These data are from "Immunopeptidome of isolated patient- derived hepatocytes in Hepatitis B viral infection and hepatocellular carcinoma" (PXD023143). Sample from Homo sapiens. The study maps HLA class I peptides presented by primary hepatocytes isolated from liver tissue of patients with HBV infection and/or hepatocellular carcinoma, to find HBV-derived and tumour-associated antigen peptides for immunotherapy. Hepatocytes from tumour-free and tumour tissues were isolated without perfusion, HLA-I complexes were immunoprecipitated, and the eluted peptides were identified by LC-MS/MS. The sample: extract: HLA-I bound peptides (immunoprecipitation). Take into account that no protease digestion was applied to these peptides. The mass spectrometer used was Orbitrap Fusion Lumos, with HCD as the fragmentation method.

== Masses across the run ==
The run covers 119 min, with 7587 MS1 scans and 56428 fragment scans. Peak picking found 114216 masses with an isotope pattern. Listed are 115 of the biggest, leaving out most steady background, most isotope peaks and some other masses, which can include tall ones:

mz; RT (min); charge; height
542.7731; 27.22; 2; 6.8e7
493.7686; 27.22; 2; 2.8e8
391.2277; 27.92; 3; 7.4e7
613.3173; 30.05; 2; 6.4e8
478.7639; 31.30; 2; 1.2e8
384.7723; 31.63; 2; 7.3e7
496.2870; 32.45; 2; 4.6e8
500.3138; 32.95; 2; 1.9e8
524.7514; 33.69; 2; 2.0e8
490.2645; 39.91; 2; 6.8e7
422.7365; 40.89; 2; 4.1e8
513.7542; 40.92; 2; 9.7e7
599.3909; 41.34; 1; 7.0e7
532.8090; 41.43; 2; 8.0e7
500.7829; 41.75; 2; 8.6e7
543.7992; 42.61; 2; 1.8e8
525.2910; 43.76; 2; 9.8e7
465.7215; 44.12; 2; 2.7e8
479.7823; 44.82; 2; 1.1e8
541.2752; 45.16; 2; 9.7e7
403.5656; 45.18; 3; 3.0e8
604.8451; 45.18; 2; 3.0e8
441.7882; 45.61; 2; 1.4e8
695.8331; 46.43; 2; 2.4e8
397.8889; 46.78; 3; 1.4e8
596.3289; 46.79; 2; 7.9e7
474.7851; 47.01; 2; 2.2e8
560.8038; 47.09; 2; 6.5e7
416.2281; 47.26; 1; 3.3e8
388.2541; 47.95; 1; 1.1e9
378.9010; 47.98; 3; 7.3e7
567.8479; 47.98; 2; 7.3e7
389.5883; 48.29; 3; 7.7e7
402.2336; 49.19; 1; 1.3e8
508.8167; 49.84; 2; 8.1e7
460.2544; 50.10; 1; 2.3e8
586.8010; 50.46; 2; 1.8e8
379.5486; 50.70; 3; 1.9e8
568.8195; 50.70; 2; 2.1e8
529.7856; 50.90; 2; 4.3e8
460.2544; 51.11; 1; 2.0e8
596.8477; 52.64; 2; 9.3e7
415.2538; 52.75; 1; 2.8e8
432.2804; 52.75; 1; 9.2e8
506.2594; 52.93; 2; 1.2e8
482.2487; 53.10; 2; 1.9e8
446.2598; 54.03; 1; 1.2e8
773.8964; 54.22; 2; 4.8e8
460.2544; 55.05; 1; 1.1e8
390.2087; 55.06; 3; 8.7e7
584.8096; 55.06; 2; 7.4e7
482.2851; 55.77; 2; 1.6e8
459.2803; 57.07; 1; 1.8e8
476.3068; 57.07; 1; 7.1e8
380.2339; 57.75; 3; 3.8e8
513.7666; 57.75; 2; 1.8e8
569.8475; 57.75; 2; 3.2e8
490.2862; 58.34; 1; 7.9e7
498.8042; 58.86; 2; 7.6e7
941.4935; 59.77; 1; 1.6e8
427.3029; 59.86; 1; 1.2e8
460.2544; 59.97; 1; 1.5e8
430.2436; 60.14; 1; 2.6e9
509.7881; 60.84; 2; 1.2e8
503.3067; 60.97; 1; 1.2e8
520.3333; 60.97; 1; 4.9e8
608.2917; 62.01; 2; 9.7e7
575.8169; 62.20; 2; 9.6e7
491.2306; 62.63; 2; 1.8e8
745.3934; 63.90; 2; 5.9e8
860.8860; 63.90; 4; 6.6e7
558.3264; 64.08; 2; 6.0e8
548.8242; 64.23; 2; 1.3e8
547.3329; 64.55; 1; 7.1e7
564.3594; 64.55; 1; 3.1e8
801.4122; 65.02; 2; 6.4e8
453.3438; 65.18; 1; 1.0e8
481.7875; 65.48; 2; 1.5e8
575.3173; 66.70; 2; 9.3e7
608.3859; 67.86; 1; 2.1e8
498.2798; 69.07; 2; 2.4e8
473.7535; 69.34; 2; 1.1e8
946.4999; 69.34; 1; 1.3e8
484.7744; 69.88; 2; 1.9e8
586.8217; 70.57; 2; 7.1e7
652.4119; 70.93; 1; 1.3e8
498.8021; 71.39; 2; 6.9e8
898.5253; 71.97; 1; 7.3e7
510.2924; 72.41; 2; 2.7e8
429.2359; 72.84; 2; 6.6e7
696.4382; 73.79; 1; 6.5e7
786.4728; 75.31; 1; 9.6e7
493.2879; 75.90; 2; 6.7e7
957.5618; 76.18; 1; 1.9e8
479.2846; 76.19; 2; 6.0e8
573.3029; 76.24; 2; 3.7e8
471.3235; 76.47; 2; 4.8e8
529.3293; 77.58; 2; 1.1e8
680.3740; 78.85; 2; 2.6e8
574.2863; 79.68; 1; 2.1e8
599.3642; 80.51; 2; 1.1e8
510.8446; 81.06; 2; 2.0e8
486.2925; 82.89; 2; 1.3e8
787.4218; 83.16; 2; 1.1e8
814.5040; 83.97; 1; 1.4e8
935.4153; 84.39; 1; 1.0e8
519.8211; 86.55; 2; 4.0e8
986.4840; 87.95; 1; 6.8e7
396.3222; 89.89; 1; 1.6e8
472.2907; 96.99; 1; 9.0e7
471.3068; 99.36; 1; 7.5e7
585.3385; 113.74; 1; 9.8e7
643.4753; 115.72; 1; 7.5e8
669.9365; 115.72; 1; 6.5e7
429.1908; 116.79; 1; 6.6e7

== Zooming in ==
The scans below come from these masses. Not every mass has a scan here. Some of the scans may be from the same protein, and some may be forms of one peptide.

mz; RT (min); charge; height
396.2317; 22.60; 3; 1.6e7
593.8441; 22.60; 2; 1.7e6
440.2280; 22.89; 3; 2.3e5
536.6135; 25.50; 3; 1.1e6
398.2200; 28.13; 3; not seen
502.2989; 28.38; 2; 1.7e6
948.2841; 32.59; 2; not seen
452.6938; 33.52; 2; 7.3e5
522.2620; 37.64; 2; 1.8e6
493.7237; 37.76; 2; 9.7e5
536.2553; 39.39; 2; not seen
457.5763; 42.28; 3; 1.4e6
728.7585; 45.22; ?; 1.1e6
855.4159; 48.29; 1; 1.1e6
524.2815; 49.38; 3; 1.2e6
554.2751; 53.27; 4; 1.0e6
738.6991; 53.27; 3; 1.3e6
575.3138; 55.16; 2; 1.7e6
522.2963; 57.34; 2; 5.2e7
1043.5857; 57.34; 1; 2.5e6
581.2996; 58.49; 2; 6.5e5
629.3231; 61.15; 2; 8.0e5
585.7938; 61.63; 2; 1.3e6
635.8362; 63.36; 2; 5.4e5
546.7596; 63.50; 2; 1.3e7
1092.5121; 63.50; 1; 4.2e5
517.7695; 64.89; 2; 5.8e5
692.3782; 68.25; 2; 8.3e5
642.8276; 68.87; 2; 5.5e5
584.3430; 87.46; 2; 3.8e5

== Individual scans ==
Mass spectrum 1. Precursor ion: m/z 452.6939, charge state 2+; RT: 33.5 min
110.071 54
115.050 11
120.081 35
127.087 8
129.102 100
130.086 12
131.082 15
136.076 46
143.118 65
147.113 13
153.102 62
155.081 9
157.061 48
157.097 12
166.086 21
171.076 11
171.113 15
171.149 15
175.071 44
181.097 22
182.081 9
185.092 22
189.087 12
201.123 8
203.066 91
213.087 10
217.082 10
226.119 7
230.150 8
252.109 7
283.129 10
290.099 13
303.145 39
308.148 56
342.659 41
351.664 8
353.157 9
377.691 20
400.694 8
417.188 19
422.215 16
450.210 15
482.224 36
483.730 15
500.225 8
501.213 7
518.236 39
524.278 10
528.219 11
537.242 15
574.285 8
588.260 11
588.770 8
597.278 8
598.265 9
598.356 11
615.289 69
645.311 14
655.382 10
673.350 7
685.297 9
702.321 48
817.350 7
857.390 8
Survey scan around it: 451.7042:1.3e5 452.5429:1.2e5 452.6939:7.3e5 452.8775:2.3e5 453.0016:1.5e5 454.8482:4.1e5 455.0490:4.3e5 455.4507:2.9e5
Shortlist:
1. SDSPTNHF (99%)
Source protein: Mediator of RNA polymerase II transcription subunit 1 (MED1, Q15648)
What each peak is: b(2) at 203.066 | y(5) at 615.289 | y(5)++ at 308.148 | Imm-H at 110.071 | y(6) at 702.321 | a(2) at 175.071 | y(6)-H2O++ at 342.659 | y(4) at 518.236 | y(2) at 303.145 | Imm-F at 120.081 | SP internal at 185.092 | y(1) at 166.086 | y(3) at 417.188 | PTNH internal at 450.210 | b(3) at 290.099 | SP-CO internal at 157.097 | y(5)-NH3 at 598.265 | y(6)-NH3 at 685.297 | TNH internal at 353.157 | y(6)++ at 351.664 | y(5)-H2O at 597.278 | y(4)-H2O at 500.225 | y(4)-NH3 at 501.213 | NH internal at 252.109 | y(7) at 817.350

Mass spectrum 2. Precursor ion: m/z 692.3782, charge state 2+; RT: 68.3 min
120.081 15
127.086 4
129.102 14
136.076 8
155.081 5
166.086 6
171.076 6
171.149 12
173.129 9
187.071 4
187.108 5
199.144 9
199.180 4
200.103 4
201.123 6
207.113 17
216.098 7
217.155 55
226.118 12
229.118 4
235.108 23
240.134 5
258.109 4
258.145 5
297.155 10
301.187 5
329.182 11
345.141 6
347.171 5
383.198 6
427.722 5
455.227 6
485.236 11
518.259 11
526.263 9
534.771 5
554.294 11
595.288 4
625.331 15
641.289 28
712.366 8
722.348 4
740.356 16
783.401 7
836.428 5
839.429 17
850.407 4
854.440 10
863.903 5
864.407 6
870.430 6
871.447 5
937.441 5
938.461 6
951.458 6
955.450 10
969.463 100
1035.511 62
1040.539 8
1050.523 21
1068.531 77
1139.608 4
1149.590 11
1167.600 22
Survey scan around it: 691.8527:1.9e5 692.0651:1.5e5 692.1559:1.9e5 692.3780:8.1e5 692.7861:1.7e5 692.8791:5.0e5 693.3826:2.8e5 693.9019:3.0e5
Shortlist:
1. LSGAPQASAADVVVV (99%)
Source protein: 3-ketoacyl-CoA thiolase, peroxisomal (ACAA1, P09110)
What each peak is: b(11) at 969.463 | b(12) at 1068.531 | y(2) at 217.155 | b(13) at 1167.600 | b(12)-H2O at 1050.523 | b(7) at 625.331 | PQ internal at 226.118 | b(4) at 329.182 | b(13)-H2O at 1149.590 | b(6) at 554.294 | APQ internal at 297.155 | b(10) at 854.440 | a(2) at 173.129 | PQASAA internal at 526.263 | y(2)-H2O at 199.144 | b(8) at 712.366 | a(12) at 1040.539 | b(9) at 783.401 | SGA internal at 216.098 | SAAD internal at 345.141 | b(11)-H2O at 951.458 | b(2) at 201.123 | PQASA internal at 455.227 | b(10)-H2O at 836.428 | b(3) at 258.145 | b(3)-H2O at 240.134 | a(4) at 301.187 | AD internal at 187.071 | AAD internal at 258.109 | QA internal at 200.103 | a(13) at 1139.608

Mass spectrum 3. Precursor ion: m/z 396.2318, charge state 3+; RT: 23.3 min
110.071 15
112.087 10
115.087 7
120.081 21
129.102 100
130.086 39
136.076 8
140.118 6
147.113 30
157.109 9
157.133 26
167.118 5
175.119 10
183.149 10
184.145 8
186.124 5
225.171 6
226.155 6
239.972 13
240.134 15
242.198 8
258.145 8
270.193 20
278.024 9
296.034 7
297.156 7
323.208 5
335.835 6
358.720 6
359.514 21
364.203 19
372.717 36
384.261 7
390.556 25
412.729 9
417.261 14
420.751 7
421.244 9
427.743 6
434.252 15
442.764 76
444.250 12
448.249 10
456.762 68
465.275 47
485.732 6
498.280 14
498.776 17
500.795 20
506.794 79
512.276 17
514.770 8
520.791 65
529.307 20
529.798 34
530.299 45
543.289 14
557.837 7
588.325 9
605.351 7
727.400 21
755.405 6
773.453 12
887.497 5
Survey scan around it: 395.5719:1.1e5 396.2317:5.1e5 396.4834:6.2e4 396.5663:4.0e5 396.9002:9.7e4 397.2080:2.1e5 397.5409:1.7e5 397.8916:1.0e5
Shortlist:
1. RIFNGRPAQK (99%)
Source protein: Mannan-binding lectin serine protease 1 (MASP1, P48740)
What each peak is: y(1)-H2O at 129.102 | b(8)++ at 456.762 | b(9)++ at 520.791 | y(1)-NH3 at 130.086 | b(6)++ at 372.717 | y(1) at 147.113 | precursor-NH3+++ at 390.556 | Imm-F at 120.081 | b(6)-NH3 at 727.400 | b(2) at 270.193 | b(6)-NH3++ at 364.203 | b(9)-NH3++ at 512.276 | b(3) at 417.261 | Imm-R-NH3 at 112.087 | b(8)-NH3++ at 448.249 | b(7)++ at 421.244 | b(7)-NH3++ at 412.729 | b(5) at 588.325 | a(2) at 242.198 | y(2)-NH3 at 258.145 | PAQ internal at 297.156

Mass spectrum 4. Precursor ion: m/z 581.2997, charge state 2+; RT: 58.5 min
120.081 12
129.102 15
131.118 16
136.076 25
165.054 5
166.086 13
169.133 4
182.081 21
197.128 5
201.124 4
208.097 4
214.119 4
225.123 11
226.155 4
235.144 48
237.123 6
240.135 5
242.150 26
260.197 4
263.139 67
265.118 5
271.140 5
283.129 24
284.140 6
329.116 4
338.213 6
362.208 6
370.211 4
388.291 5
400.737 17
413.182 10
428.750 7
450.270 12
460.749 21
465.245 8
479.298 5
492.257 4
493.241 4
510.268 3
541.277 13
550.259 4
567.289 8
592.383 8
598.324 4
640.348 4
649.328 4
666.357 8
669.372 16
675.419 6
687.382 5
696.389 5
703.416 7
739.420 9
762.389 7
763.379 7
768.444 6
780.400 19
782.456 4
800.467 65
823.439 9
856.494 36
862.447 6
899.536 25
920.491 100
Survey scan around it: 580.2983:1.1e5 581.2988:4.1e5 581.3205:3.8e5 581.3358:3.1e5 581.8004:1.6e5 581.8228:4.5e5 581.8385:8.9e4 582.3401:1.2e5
Shortlist:
1. QQGPVGVNVTY (99%)
Source protein: Filamin-A (FLNA, P21333)
What each peak is: Imm-Y at 136.076 | y(2) at 283.129 | y(1) at 182.081 | b(8) at 780.400 | b(7) at 666.357 | b(6) at 567.289 | b(8)-H2O at 762.389 | b(8)-NH3 at 763.379 | b(9)-NH3 at 862.447 | y(2)-H2O at 265.118 | b(6)-NH3 at 550.259 | b(7)-NH3 at 649.328 | b(5)-H2O at 492.257 | b(5)-NH3 at 493.241 | b(5) at 510.268

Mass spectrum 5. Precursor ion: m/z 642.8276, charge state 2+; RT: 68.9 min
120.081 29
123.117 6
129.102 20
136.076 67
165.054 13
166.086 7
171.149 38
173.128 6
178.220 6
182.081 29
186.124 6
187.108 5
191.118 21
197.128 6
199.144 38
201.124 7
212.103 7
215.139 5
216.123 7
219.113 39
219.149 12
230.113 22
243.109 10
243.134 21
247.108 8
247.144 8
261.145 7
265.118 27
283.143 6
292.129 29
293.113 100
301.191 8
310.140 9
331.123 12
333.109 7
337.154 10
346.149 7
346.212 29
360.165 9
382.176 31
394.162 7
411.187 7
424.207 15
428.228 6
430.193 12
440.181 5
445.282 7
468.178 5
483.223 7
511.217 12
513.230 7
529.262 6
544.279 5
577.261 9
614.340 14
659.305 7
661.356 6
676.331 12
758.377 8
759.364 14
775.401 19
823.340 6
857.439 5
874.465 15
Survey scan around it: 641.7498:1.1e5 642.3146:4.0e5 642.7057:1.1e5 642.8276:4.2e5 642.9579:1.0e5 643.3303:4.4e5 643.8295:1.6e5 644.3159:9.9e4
Shortlist:
1. VVFVSENVTQY (99%)
Source protein: Nuclear receptor coactivator 2 (NCOA2, Q15596)
What each peak is: y(2)-NH3 at 293.113 | Imm-Y at 136.076 | b(2) at 199.144 | a(2) at 171.149 | b(3) at 346.212 | y(2)-H2O at 292.129 | y(1) at 182.081 | Imm-F at 120.081 | TQ internal at 230.113 | b(7) at 775.401 | b(8) at 874.465 | VSEN internal at 430.193 | VF-CO internal at 219.149 | SEN internal at 331.123 | y(2) at 310.140 | b(7)-NH3 at 758.377 | VF internal at 247.144 | b(4) at 445.282 | TQ-H2O internal at 212.103 | y(3)-NH3 at 394.162 | y(3) at 411.187 | VT internal at 201.124 | y(7)-NH3 at 823.340 | b(6) at 661.356 | VT-CO internal at 173.128 | VS internal at 187.108 | b(8)-NH3 at 857.439

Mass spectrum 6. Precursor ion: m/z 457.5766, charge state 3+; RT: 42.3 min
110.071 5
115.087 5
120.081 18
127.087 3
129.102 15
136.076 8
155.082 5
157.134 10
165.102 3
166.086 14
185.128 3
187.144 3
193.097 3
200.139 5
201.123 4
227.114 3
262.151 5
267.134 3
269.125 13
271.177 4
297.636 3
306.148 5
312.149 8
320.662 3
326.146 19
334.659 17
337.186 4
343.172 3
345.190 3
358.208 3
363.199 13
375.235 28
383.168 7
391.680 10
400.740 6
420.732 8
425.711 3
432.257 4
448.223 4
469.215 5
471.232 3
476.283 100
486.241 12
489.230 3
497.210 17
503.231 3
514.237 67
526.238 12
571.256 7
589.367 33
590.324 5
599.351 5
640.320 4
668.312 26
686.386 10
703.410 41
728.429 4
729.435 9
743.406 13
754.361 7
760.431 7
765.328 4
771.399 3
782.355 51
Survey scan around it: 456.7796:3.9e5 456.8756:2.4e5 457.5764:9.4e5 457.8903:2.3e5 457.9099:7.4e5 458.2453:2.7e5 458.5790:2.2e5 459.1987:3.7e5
Shortlist:
1. ADRGNPGNITSRL (99%)
Source protein: 3-ketoacyl-CoA thiolase, peroxisomal (ACAA1, P09110)
What each peak is: y(4) at 476.283 | b(5) at 514.237 | b(8) at 782.355 | y(6) at 703.410 | y(5) at 589.367 | y(3) at 375.235 | b(7) at 668.312 | b(3)-NH3 at 326.146 | b(7)++ at 334.659 | b(5)-NH3 at 497.210 | GNP internal at 269.125 | y(7)-NH3 at 743.406 | a(5) at 486.241 | y(6)-NH3 at 686.386 | b(8)++ at 391.680 | y(8)-NH3++ at 420.732 | y(7) at 760.431 | a(8) at 754.361 | b(4)-NH3 at 383.168 | b(6)++ at 306.148 | PG internal at 155.082 | y(2)-NH3 at 271.177 | a(7) at 640.320 | b(8)-NH3 at 765.328 | b(9)++ at 448.223 | b(6)-NH3++ at 297.636 | b(3) at 343.172 | y(3)-NH3 at 358.208 | TSR internal at 345.190 | PG-CO internal at 127.087

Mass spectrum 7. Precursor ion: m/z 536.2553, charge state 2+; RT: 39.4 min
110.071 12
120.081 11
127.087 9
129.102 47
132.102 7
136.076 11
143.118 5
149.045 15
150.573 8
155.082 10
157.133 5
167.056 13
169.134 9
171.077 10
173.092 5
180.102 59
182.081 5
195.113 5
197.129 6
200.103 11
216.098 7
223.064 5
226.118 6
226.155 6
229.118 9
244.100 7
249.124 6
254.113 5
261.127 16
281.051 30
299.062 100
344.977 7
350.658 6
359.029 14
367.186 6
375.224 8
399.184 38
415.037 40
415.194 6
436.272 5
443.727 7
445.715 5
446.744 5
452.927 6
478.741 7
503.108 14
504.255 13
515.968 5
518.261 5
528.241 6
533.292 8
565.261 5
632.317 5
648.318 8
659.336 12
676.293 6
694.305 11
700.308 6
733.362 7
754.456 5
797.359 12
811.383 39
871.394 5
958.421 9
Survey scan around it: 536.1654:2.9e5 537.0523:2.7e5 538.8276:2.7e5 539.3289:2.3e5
Shortlist:
1. LM(ox)YDGTKEV (90%)
Source protein: Interferon regulatory factor 6 (IRF6, O14896)
What each peak is: y(7) at 811.383 | b(2) at 261.127 | precursor-CH4SO++ at 504.255 | Imm-Y at 136.076 | y(2)-H2O at 229.118 | y(8) at 958.421 | y(5) at 533.292 | y(6) at 648.318 | y(3) at 375.224 | b(2)-CH4SO at 197.129

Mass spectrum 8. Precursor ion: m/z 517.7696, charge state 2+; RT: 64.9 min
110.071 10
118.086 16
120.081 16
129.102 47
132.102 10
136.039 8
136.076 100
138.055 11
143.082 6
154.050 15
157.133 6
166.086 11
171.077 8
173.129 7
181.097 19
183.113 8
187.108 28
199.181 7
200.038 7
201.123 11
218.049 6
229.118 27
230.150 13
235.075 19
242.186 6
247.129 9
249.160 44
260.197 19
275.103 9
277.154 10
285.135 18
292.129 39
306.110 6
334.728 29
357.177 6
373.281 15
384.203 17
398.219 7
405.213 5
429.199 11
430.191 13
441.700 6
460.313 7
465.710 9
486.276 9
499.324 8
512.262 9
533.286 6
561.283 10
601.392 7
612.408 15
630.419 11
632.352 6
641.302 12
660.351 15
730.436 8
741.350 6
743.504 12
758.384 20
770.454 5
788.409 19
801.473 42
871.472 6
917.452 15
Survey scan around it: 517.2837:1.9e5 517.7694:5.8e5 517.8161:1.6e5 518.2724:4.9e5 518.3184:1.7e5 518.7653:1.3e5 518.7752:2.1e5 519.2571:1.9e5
Shortlist:
1. YLFHVQEV (99%)
Source protein: Sphingomyelin phosphodiesterase 2 (SMPD2, O60906)
What each peak is: Imm-Y at 136.076 | a(2) at 249.160 | y(2)-H2O at 229.118 | y(6) at 758.384 | b(6) at 788.409 | FHV internal at 384.203 | y(1) at 118.086 | Imm-F at 120.081 | b(7) at 917.452 | b(5) at 660.351 | b(4) at 561.283 | b(2) at 277.154 | Imm-H at 110.071 | y(2) at 247.129 | FHVQ internal at 512.262 | LFH internal at 398.219 | a(4) at 533.286 | y(3)-H2O at 357.177 | y(7) at 871.472 | y(6)-NH3 at 741.350 | a(5) at 632.352
Another precursor seems to contribute: SM(ox)AELDIKL, 2+, precursor 518.27. Ions: y(1) at 132.102 | b(2) at 235.075 | y(2) at 260.197 | b(3) at 306.110 | y(3) at 373.281 | y(5) at 601.392 | y(6) at 730.436 | y(7) at 801.473

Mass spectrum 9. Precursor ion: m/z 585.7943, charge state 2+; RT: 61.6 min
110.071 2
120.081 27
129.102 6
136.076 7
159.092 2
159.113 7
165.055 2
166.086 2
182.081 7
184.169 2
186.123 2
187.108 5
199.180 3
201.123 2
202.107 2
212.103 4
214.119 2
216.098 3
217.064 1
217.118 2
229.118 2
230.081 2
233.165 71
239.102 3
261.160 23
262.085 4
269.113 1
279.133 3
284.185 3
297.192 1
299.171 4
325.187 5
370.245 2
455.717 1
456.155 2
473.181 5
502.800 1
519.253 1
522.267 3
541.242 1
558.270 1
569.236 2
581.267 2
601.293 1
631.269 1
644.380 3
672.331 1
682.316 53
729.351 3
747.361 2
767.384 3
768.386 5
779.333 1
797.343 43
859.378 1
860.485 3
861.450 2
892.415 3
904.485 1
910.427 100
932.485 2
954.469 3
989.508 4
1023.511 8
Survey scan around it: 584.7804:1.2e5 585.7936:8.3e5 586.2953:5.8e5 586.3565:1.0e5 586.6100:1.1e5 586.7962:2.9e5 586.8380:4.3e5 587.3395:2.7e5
Shortlist:
1. FIIDTRDAGY (99%)
Source protein: Filamin-A (FLNA, P21333)
What each peak is: y(8) at 910.427 | a(2) at 233.165 | y(6) at 682.316 | y(7) at 797.343 | Imm-F at 120.081 | b(2) at 261.160 | y(9) at 1023.511 | Imm-Y at 136.076 | y(1) at 182.081 | b(9) at 989.508 | y(8)-H2O at 892.415 | y(2) at 239.102 | b(8) at 932.485 | ID internal at 229.118 | b(7) at 861.450 | ID-CO internal at 201.123 | y(5) at 581.267 | y(8)++ at 455.717 | y(7)-H2O at 779.333 | a(8) at 904.485

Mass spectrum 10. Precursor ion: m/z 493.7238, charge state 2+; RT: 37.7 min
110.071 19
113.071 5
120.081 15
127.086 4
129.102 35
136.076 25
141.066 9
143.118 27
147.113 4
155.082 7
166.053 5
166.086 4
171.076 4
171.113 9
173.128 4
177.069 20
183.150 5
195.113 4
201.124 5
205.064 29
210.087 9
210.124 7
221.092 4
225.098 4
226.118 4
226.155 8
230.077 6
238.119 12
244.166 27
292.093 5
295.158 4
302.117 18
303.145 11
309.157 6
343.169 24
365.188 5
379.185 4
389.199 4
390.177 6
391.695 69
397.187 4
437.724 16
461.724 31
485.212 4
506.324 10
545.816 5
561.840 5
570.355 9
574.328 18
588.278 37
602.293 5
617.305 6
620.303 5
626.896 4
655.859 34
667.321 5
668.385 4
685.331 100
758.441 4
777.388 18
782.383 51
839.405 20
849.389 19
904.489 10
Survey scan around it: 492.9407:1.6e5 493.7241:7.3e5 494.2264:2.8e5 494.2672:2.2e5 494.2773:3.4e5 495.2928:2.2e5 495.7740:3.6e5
Shortlist:
1. M(ox)GPPPTSHF (99%)
Source protein: SWI/SNF complex subunit SMARCC2 (SMARCC2, Q8TAQ2)
What each peak is: y(6) at 685.331 | y(7)++ at 391.695 | y(7) at 782.383 | y(5) at 588.278 | precursor-CH4SO++ at 461.724 | b(2) at 205.064 | y(6)++ at 343.169 | a(2) at 177.069 | y(8) at 839.405 | Imm-H at 110.071 | b(3) at 302.117 | Imm-F at 120.081 | b(3)-CH4SO at 238.119 | y(2) at 303.145 | b(2)-CH4SO at 141.066 | GP internal at 155.082 | y(3) at 390.177 | PPPTSH internal at 617.305 | b(7)-CH4SO at 620.303 | y(6)-H2O at 667.321 | GP-CO internal at 127.086 | precursor-NH3++ at 485.212 | SH internal at 225.098 | y(1) at 166.086 | PP internal at 195.113

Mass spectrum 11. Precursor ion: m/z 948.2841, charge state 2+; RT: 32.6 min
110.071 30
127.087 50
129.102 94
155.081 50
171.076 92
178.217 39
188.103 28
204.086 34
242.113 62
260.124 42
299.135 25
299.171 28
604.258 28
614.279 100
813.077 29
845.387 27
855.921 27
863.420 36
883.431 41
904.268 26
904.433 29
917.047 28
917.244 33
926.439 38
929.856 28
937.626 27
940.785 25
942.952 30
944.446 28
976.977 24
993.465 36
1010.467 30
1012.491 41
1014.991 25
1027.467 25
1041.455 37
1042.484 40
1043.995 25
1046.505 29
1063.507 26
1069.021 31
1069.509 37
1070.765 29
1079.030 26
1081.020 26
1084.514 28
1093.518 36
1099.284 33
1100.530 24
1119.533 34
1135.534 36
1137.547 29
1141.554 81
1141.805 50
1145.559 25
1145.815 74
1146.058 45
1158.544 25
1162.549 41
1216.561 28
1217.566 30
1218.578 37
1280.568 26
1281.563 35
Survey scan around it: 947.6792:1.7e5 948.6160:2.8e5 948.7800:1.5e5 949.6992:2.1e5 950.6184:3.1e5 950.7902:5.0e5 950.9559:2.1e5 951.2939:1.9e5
Shortlist: not identified

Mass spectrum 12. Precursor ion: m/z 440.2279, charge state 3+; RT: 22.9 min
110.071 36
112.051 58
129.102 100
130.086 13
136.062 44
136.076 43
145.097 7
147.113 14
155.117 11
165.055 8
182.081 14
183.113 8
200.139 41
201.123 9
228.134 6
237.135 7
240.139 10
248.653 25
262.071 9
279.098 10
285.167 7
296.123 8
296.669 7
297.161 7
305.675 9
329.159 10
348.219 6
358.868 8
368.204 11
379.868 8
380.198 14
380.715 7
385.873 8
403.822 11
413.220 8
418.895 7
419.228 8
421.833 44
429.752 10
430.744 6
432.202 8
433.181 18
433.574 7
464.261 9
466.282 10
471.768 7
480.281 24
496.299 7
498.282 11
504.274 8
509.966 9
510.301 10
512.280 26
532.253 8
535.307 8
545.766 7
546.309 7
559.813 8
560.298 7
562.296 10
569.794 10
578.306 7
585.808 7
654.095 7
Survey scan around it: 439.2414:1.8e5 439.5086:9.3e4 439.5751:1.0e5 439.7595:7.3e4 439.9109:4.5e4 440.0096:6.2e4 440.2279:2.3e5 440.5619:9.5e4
Shortlist:
1. RQM(ox)KNIVHNY (99%)
Source protein: Epsin-1 (EPN1, Q9Y6I3)
What each peak is: Imm-Y at 136.076 | Imm-H at 110.071 | b(8)++ at 512.280 | y(3) at 433.181 | y(1) at 182.081 | y(6)++ at 380.198 | b(3)-CH4SO at 368.204 | b(5)-NH3++ at 329.159 | y(2)-NH3 at 279.098 | NIVH internal at 464.261 | b(3) at 432.202 | y(2) at 296.123 | precursor-CH4SO+++ iso1 at 419.228 | y(4) at 532.253 | precursor-CH4SO+++ at 418.895 | b(4) at 560.298 | b(2) at 285.167 | b(4)-CH4SO at 496.299

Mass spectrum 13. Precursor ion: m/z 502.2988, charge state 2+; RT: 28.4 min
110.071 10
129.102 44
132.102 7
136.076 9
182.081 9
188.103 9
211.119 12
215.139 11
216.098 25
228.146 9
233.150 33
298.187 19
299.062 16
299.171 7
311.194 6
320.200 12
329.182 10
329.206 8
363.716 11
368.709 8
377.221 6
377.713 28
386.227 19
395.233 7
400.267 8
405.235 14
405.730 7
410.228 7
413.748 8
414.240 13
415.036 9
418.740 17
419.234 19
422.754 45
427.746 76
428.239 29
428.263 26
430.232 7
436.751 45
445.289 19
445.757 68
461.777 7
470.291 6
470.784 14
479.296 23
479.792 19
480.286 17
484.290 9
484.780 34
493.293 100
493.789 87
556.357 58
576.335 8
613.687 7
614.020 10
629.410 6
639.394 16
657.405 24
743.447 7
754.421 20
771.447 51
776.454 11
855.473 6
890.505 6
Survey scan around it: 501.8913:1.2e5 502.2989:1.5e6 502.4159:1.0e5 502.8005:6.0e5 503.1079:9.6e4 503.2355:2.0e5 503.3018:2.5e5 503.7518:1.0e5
Shortlist:
1. ARSLKTNTL (99%)
Source protein: Vesicle transport protein USE1 (USE1, Q9NZ43)
What each peak is: precursor-H2O++ at 493.293 | precursor-NH3++ at 493.789 | b(8)-H2O++ at 427.746 | b(5) at 556.357 | b(7) at 771.447 | b(8)++ at 436.751 | y(2) at 233.150 | b(8)-NH3++ at 428.239 | b(7)-NH3++ at 377.713 | b(4) at 428.263 | TN internal at 216.098 | b(6) at 657.405 | b(7)-NH3 at 754.421 | b(7)++ at 386.227 | b(6)-H2O at 639.394 | b(2)-NH3 at 211.119 | b(6)-H2O++ at 320.200 | y(2)-H2O at 215.139 | y(7) at 776.454 | y(3)-H2O at 329.182 | TN-CO internal at 188.103 | b(2) at 228.146 | y(5) at 576.335 | a(4) at 400.267 | b(6)++ at 329.206 | y(4)-H2O at 430.232 | a(7) at 743.447 | y(1) at 132.102 | b(8)-NH3 at 855.473 | a(6) at 629.410 | b(7)-H2O++ at 377.221

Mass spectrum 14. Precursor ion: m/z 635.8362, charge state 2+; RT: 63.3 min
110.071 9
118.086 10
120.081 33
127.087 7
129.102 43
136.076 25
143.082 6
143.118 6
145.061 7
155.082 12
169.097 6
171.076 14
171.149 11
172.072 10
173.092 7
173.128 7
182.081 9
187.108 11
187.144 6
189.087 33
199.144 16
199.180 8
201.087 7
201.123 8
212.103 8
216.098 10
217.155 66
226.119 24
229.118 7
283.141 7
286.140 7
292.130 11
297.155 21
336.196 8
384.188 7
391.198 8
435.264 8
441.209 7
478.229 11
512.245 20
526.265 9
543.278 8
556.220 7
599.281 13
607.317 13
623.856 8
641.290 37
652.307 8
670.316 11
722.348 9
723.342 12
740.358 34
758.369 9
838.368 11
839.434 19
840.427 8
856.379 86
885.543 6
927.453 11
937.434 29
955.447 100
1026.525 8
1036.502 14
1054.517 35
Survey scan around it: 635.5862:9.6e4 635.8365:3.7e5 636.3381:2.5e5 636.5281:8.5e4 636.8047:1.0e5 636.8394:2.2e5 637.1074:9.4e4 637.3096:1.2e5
Compared with scan 2, the neutral mass is about 113.08 Da lighter. The peaks in common include scan 2's y(2). Shifted by that mass: that scan's b(3) to 145.061 (b(2) here), b(4) to 216.098 (b(3) here), b(6) to 441.209 (b(5) here), b(7) to 512.245 (b(6) here), b(8) to 599.281 (b(7) here).
Shortlist:
1. SGAPQASAADVVVV (99%)
Source protein: 3-ketoacyl-CoA thiolase, peroxisomal (ACAA1, P09110)
What each peak is: b(11) at 955.447 | b(10) at 856.379 | y(2) at 217.155 | b(12) at 1054.517 | b(11)-H2O at 937.434 | PQ internal at 226.119 | APQ internal at 297.155 | b(6) at 512.245 | y(2)-H2O at 199.144 | b(12)-H2O at 1036.502 | b(7) at 599.281 | b(9)-H2O at 723.342 | b(10)-H2O at 838.368 | a(11) at 927.453 | b(8) at 670.316 | y(1) at 118.086 | b(3) at 216.098 | PQASAA internal at 526.265 | a(12) at 1026.525 | b(8)-H2O at 652.307 | b(2) at 145.061 | b(5) at 441.209 | PQAS internal at 384.188 | ADV internal at 286.140 | AA internal at 143.082 | AP internal at 169.097

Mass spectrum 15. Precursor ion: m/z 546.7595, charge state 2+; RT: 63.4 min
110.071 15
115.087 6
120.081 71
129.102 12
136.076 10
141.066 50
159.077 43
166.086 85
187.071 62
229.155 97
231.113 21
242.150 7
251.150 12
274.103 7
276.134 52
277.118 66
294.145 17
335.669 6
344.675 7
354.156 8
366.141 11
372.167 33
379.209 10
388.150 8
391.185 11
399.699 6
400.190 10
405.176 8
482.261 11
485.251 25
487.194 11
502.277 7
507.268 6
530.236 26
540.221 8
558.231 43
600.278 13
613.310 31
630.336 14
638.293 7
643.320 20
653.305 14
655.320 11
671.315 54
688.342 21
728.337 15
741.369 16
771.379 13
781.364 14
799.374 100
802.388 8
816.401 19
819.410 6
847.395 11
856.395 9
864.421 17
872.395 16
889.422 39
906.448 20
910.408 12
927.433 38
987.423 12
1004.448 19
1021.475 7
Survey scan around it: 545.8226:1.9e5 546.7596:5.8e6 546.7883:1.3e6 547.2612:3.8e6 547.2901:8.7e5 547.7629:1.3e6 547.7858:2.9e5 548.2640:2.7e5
Shortlist:
1. ADSFHLQQF (99%)
Source protein: Spectrin alpha chain, non-erythrocytic 1 (SPTAN1, Q13813)
What each peak is: b(7) at 799.374 | y(1) at 166.086 | Imm-F at 120.081 | y(2)-NH3 at 277.118 | b(2) at 187.071 | b(6) at 671.315 | y(2)-H2O at 276.134 | a(2) at 159.077 | b(5) at 558.231 | y(7)-NH3 at 889.422 | b(8) at 927.433 | SFH internal at 372.167 | a(5) at 530.236 | SFHL internal at 485.251 | a(6) at 643.320 | y(7) at 906.448 | y(8)-NH3 at 1004.448 | y(2) at 294.145 | Imm-H at 110.071 | b(7)-H2O at 781.364 | b(6)-H2O at 653.305 | a(7) at 771.379 | HL internal at 251.150 | b(8)-NH3 at 910.408 | y(5)-NH3 at 655.320 | DSFH internal at 487.194 | b(7)-H2O++ at 391.185 | HLQ internal at 379.209 | b(7)++ at 400.190 | y(3)-NH3 at 405.176 | y(6)-NH3 at 802.388 | SFH-H2O internal at 354.156 | b(5)-H2O at 540.221 | b(3) at 274.103 | y(8) at 1021.475 | LQ internal at 242.150 | HLQQ internal at 507.268 | y(6) at 819.410

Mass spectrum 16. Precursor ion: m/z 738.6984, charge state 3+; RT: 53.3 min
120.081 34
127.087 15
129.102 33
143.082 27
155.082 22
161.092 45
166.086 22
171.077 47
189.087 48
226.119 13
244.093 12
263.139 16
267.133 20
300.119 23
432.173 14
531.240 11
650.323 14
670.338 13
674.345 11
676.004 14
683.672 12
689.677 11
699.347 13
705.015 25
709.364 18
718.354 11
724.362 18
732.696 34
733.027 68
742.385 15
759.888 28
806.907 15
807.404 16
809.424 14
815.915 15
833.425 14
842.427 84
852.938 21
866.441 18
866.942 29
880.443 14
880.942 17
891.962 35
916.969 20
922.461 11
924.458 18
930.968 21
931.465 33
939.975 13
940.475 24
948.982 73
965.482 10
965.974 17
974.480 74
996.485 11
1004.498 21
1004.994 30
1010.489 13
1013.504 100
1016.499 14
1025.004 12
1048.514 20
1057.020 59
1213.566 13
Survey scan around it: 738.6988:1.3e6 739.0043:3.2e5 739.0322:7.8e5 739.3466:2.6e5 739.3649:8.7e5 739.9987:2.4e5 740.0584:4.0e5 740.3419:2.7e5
Shortlist:
1. TSENVAERFGISREKQDTF (99%)
Source protein: 3-ketoacyl-CoA thiolase, peroxisomal (ACAA1, P09110)
What each peak is: y(17)++ at 1013.504 | y(14)++ at 842.427 | b(17)++ at 974.480 | y(16)++ at 948.982 | precursor-NH3+++ at 733.027 | y(18)++ at 1057.020 | b(2) at 189.087 | b(2)-H2O at 171.077 | a(2) at 161.092 | y(15)++ at 891.962 | Imm-F at 120.081 | precursor-H2O+++ at 732.696 | y(17)-NH3++ at 1004.994 | y(18)+++ at 705.015 | y(16)-NH3++ at 940.475 | b(3)-H2O at 300.119 | y(1) at 166.086 | y(17)-H2O++ at 1004.498 | b(15)++ at 852.938 | y(18)-NH3++ at 1048.514 | b(16)++ at 916.969 | y(2) at 267.133 | b(13)++ at 724.362 | b(17)-NH3++ at 965.974 | y(13)++ iso1 at 807.404 | y(12)++ at 742.385 | y(13)++ at 806.907 | b(4) at 432.173 | y(17)+++ at 676.004 | y(14)-H2O++ at 833.425 | y(16)-H2O++ at 939.975 | y(8) at 1010.489 | EN internal at 244.093 | b(18)++ at 1025.004 | b(5) at 531.240 | b(17)-H2O++ at 965.482

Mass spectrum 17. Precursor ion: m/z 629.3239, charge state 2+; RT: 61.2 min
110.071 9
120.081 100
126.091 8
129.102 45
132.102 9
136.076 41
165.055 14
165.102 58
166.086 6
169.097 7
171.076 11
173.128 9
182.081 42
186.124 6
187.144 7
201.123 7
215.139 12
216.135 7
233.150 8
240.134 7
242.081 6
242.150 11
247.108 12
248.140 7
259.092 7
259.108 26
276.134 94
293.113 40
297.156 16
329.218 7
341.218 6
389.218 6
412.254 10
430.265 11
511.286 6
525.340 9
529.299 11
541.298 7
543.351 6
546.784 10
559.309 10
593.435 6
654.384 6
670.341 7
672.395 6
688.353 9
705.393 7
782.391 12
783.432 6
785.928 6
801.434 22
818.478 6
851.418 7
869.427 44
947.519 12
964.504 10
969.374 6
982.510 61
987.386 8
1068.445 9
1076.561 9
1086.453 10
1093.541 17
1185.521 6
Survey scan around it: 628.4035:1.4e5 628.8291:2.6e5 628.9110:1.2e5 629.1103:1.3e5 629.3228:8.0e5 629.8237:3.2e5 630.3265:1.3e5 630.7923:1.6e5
Shortlist:
1. FQISKTIEEY (99%)
Source protein: Phosphoglucomutase-1 (PGM1, P36871)
What each peak is: Imm-F at 120.081 | b(2) at 276.134 | y(8) at 982.510 | y(7) at 869.427 | y(1) at 182.081 | Imm-Y at 136.076 | y(2)-H2O at 293.113 | b(2)-NH3 at 259.108 | y(9)-NH3 at 1093.541 | y(6) at 782.391 | TI internal at 215.139 | b(8) at 947.519 | ISKT internal at 430.265 | QI internal at 242.150 | y(8)-H2O at 964.504 | y(9)-H2O++ at 546.784 | b(9) at 1076.561 | IS-CO internal at 173.128 | TI-CO internal at 187.144 | y(7)-H2O at 851.418 | IS internal at 201.123 | SK internal at 216.135 | b(6) at 705.393 | EE internal at 259.092 | ISK internal at 329.218 | a(2) at 248.140 | b(3) at 389.218 | b(7) at 818.478

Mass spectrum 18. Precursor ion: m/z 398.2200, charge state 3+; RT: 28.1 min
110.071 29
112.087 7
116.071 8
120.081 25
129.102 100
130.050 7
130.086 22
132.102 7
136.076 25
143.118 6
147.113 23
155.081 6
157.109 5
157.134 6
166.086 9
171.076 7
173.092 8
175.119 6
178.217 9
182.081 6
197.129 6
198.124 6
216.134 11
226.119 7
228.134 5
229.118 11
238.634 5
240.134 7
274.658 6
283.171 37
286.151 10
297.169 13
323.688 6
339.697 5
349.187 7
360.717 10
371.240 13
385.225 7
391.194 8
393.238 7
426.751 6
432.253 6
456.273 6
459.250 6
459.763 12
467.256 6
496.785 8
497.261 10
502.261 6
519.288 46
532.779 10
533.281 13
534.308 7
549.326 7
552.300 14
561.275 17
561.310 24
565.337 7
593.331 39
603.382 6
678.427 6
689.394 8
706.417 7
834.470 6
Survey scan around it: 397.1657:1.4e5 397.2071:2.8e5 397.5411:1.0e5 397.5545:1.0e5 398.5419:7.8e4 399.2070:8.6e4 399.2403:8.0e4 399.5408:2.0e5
Shortlist:
1. AERFGISREK (99%)
Source protein: 3-ketoacyl-CoA thiolase, peroxisomal (ACAA1, P09110)
What each peak is: y(1)-H2O at 129.102 | y(4) at 519.288 | Imm-F at 120.081 | y(9)++ at 561.310 | y(1) at 147.113 | y(1)-NH3 at 130.086 | b(5) at 561.275 | y(9)-H2O++ at 552.300 | a(5) at 533.281 | a(2) at 173.092 | y(8)++ at 496.785 | y(6) at 689.394 | Imm-R-NH3 at 112.087 | y(4)-NH3 at 502.261 | y(3) at 432.253 | b(8)++ at 459.250

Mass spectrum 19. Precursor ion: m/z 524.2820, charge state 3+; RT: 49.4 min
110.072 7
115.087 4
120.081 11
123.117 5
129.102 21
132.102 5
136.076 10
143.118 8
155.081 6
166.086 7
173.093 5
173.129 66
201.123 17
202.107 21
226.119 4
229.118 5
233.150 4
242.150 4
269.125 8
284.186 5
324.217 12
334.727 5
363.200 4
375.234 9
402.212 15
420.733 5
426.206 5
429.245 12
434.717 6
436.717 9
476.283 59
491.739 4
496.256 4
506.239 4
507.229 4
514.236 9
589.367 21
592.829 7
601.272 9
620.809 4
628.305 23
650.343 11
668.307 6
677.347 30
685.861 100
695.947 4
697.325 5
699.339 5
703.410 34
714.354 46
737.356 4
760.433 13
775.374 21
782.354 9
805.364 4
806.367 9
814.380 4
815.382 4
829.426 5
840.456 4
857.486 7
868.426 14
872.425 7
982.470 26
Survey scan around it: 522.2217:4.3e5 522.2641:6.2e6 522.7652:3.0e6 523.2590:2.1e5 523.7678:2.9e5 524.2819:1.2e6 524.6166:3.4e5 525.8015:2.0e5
Compared with scan 6, this peptide measures about 200.12 Da heavier. Recurring here: that scan's y(3), y(4), y(5), y(6) and y(7). Shifted by that mass, divided by the ion's charge: scan 6's b(5) to 714.354 (b(7) here), b(7) to 868.426 (b(9) here), b(7)++ to 434.717 (b(9)++ here), b(8) to 982.470 (b(10) here), b(8)++ to 491.739 (b(10)++ here).
Shortlist:
1. SLADRGNPGNITSRL (99%)
Source protein: 3-ketoacyl-CoA thiolase, peroxisomal (ACAA1, P09110)
What each peak is: y(13)++ at 685.861 | a(2) at 173.129 | y(4) at 476.283 | b(7) at 714.354 | y(6) at 703.410 | y(13)-NH3++ at 677.347 | b(10) at 982.470 | y(5) at 589.367 | b(2) at 201.123 | b(9) at 868.426 | y(7) at 760.433 | y(8)++ at 429.245 | y(12)++ at 650.343 | y(3) at 375.234 | GNP internal at 269.125 | y(11)++ at 592.829 | y(8) at 857.486 | PG internal at 155.081 | b(9)++ at 434.717 | y(1) at 132.102 | b(7)-NH3 at 697.325 | y(8)-NH3++ at 420.733 | b(9)-NH3++ at 426.206 | y(8)-NH3 at 840.456 | b(10)++ at 491.739

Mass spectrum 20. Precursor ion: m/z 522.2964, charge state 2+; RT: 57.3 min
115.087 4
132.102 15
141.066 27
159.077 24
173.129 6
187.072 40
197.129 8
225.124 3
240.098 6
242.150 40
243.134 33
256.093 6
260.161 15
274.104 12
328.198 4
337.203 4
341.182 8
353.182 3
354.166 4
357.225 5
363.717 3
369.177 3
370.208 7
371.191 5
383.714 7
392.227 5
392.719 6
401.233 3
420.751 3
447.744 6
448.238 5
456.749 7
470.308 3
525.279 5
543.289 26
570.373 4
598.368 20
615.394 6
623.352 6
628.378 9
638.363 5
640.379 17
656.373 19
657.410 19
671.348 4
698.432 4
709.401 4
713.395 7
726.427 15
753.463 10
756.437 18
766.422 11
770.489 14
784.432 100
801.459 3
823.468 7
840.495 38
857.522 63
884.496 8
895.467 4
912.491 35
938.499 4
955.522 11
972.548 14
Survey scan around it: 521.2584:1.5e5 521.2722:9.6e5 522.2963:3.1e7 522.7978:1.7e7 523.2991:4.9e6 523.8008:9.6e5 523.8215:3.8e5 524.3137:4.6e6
Shortlist:
1. ADSLRLQQL (99%)
Source protein: Spectrin alpha chain, non-erythrocytic 1 (SPTAN1, Q13813)
What each peak is: b(7) at 784.432 | y(7) at 857.522 | y(2)-H2O at 242.150 | b(2) at 187.072 | y(7)-NH3 at 840.495 | b(8) at 912.491 | y(2)-NH3 at 243.134 | b(5) at 543.289 | a(2) at 159.077 | b(6) at 656.373 | y(5) at 657.410 | a(7) at 756.437 | y(5)-NH3 at 640.379 | y(2) at 260.161 | y(1) at 132.102 | y(8) at 972.548 | y(6) at 770.489 | b(3) at 274.104 | b(7)-H2O at 766.422 | y(8)-NH3 at 955.522 | y(6)-NH3 at 753.463 | a(6) at 628.378 | a(8) at 884.496 | b(7)-H2O++ at 383.714 | y(3)-H2O at 370.208 | b(8)++ at 456.749 | b(3)-H2O at 256.093 | b(7)++ at 392.719 | b(8)-H2O++ at 447.744 | b(8)-NH3++ at 448.238 | b(5)-H2O at 525.279 | SLR internal at 357.225 | b(6)-H2O at 638.363 | y(3)-NH3 at 371.191 | b(8)-NH3 at 895.467 | y(7)-NH3++ at 420.751 | SLRL internal at 470.308 | b(4)-H2O at 369.177

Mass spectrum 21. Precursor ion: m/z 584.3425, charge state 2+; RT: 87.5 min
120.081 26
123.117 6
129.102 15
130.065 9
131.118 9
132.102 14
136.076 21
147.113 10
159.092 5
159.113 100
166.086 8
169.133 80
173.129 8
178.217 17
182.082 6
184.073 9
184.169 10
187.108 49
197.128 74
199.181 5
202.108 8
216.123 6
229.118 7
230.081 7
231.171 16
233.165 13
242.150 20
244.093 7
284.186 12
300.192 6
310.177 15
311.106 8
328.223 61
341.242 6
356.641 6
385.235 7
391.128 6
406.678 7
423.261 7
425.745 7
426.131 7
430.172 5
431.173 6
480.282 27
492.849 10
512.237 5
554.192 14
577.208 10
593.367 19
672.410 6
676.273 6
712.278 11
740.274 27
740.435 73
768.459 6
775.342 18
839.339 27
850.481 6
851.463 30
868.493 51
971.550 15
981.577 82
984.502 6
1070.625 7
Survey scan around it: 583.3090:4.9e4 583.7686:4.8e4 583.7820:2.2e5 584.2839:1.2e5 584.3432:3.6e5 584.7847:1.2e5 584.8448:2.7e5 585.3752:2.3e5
Shortlist:
1. SVLQFLGLYK (99%)
Source protein: Small COPII coat GTPase SAR1A (SAR1A, Q9NR31) (or a close relative)
What each peak is: a(2) at 159.113 | y(8) at 981.577 | y(6) at 740.435 | y(7) at 868.493 | b(2) at 187.108 | y(7)-NH3 at 851.463 | y(4) at 480.282 | Imm-F at 120.081 | Imm-Y at 136.076 | LQ internal at 242.150 | y(5) at 593.367 | y(1)-H2O at 129.102 | y(2) at 310.177 | y(1) at 147.113 | y(3) at 423.261 | b(3) at 300.192
Another precursor seems to contribute: YM(ox)DQWVPVI, 2+, precursor 583.78. Ions: y(1) at 132.102 | y(2) at 231.171 | b(2) at 311.106 | y(3) at 328.223 | b(3) at 426.131 | b(4) at 554.192 | b(5) at 740.274 | b(6) at 839.339

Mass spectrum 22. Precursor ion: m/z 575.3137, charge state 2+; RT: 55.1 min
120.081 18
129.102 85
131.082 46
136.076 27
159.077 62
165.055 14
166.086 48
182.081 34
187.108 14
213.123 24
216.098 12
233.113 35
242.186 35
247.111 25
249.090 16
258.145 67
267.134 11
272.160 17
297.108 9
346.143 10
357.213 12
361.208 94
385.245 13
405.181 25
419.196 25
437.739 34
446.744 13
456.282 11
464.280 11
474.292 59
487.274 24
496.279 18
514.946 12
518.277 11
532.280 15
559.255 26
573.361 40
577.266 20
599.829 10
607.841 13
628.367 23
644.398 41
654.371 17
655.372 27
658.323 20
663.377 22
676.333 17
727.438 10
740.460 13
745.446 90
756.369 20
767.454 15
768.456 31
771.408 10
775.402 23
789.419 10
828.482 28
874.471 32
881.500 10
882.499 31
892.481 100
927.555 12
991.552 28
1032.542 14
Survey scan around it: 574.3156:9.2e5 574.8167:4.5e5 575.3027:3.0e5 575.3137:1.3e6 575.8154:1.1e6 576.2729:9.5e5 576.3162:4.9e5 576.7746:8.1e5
Shortlist:
1. SAVM(ox)TAVLKDV (99%)
Source protein: 3-ketoacyl-CoA thiolase, peroxisomal (ACAA1, P09110)
What each peak is: y(8) at 892.481 | y(3) at 361.208 | y(7) at 745.446 | b(3) at 258.145 | b(2) at 159.077 | y(4) at 474.292 | a(2) at 131.082 | y(6) at 644.398 | y(5) at 573.361 | LK internal at 242.186 | y(2) at 233.113 | y(8)-H2O++ at 437.739 | y(8)-H2O at 874.471 | y(8)-CH4SO at 828.482 | y(9) at 991.552 | b(6)-H2O at 559.255 | AVM(ox)T internal at 419.196 | VM(ox) internal at 247.111 | b(4) at 405.181 | y(9)-H2O++ at 487.274 | b(6) at 577.266 | b(7)-H2O at 658.323 | y(9)++ at 496.279 | b(7) at 676.333 | TAV internal at 272.160 | M(ox)T internal at 249.090 | b(10) at 1032.542 | y(8)++ at 446.744 | TAVL internal at 385.245 | LKD internal at 357.213 | y(9)-CH4SO at 927.555 | y(9)-CH4SO++ at 464.280 | y(4)-H2O at 456.282 | y(7)-H2O at 727.438 | b(8)-H2O at 771.408 | b(8) at 789.419

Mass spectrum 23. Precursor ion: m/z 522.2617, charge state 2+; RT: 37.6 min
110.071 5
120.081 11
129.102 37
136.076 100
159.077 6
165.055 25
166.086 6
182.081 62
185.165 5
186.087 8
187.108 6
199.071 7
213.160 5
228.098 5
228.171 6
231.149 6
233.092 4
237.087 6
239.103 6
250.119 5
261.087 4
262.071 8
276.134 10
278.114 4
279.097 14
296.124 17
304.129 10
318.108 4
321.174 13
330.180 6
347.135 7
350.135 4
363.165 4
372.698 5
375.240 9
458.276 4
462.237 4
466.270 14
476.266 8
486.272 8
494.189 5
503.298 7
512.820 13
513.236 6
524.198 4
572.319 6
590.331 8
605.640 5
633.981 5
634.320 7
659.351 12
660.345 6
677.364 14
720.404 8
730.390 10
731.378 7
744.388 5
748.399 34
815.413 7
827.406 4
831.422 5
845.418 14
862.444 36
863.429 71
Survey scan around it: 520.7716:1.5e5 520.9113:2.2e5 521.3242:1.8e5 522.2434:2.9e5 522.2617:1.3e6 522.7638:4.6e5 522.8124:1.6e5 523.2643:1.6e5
Shortlist:
1. KVFQSSANY (99%)
Source protein: Phosphoglucomutase-1 (PGM1, P36871)
What each peak is: Imm-Y at 136.076 | y(1) at 182.081 | b(8) at 862.444 | b(7) at 748.399 | y(2) at 296.124 | y(2)-NH3 at 279.097 | b(8)-NH3 at 845.418 | b(6) at 677.364 | b(6)-H2O at 659.351 | Imm-F at 120.081 | b(7)-H2O at 730.390 | FQ internal at 276.134 | b(3) at 375.240 | AN internal at 186.087 | b(5) at 590.331 | b(4)-NH3 at 486.272 | a(7) at 720.404 | b(4) at 503.298 | b(7)-NH3 at 731.378 | b(6)-H2O++ at 330.180 | SA internal at 159.077 | b(5)-H2O at 572.319 | b(2) at 228.171 | y(5)-NH3 at 524.198 | VFQS internal at 462.237 | y(3)-NH3 at 350.135 | FQS internal at 363.165 | y(2)-H2O at 278.114

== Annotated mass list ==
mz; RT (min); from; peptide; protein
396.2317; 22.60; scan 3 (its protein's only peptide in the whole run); RIFNGRPAQK; MASP1 (rests on one peptide)
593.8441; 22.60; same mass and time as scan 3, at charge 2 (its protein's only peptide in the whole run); RIFNGRPAQK; MASP1 (rests on one peptide)
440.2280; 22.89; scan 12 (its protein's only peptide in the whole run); RQM(ox)KNIVHNY; EPN1 (rests on one peptide)
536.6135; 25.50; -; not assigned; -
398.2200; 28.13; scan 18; AERFGISREK; ACAA1
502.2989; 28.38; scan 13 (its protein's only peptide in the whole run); ARSLKTNTL; USE1 (rests on one peptide)
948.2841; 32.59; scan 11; not assigned; -
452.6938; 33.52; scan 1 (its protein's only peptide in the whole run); SDSPTNHF; MED1 (rests on one peptide)
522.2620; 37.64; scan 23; KVFQSSANY; PGM1
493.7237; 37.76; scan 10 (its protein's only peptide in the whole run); M(ox)GPPPTSHF; SMARCC2 (rests on one peptide)
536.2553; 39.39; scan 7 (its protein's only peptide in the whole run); LM(ox)YDGTKEV; IRF6 (rests on one peptide)
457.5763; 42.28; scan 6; ADRGNPGNITSRL; ACAA1
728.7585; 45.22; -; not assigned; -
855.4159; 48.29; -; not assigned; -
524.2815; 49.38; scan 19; SLADRGNPGNITSRL; ACAA1
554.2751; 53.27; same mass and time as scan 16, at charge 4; TSENVAERFGISREKQDTF; ACAA1
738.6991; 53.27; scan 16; TSENVAERFGISREKQDTF; ACAA1
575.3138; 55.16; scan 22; SAVM(ox)TAVLKDV; ACAA1
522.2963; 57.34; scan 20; ADSLRLQQL; SPTAN1
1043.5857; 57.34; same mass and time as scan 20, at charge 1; ADSLRLQQL; SPTAN1
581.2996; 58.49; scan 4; QQGPVGVNVTY; FLNA
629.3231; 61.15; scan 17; FQISKTIEEY; PGM1
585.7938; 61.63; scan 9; FIIDTRDAGY; FLNA
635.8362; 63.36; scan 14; SGAPQASAADVVVV; ACAA1
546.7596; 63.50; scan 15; ADSFHLQQF; SPTAN1
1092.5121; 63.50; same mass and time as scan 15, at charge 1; ADSFHLQQF; SPTAN1
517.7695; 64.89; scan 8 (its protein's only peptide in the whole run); YLFHVQEV; SMPD2 (rests on one peptide)
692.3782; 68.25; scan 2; LSGAPQASAADVVVV; ACAA1
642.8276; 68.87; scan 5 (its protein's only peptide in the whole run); VVFVSENVTQY; NCOA2 (rests on one peptide)
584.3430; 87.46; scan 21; SVLQFLGLYK; SAR1A (or a close relative)

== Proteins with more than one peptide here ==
- Scans 2, 6, 14, 16, 18, 19 and 22: 7 peptides of 3-ketoacyl-CoA thiolase, peroxisomal (ACAA1, P09110). These scans cover residues 27-41, 66-76, 154-168 and 184-202 of its 424 residues.
- Scans 4 and 9: 2 peptides of Filamin-A (FLNA, P21333). These scans cover residues 941-951 and 2068-2077 of its 2647 residues.
- Scans 15 and 20: 2 peptides of Spectrin alpha chain, non-erythrocytic 1 (SPTAN1, Q13813). These scans cover residues 570-578 and 781-789 of its 2472 residues.
- Scans 17 and 23: 2 peptides of Phosphoglucomutase-1 (PGM1, P36871). These scans cover residues 27-35 and 148-157 of its 562 residues.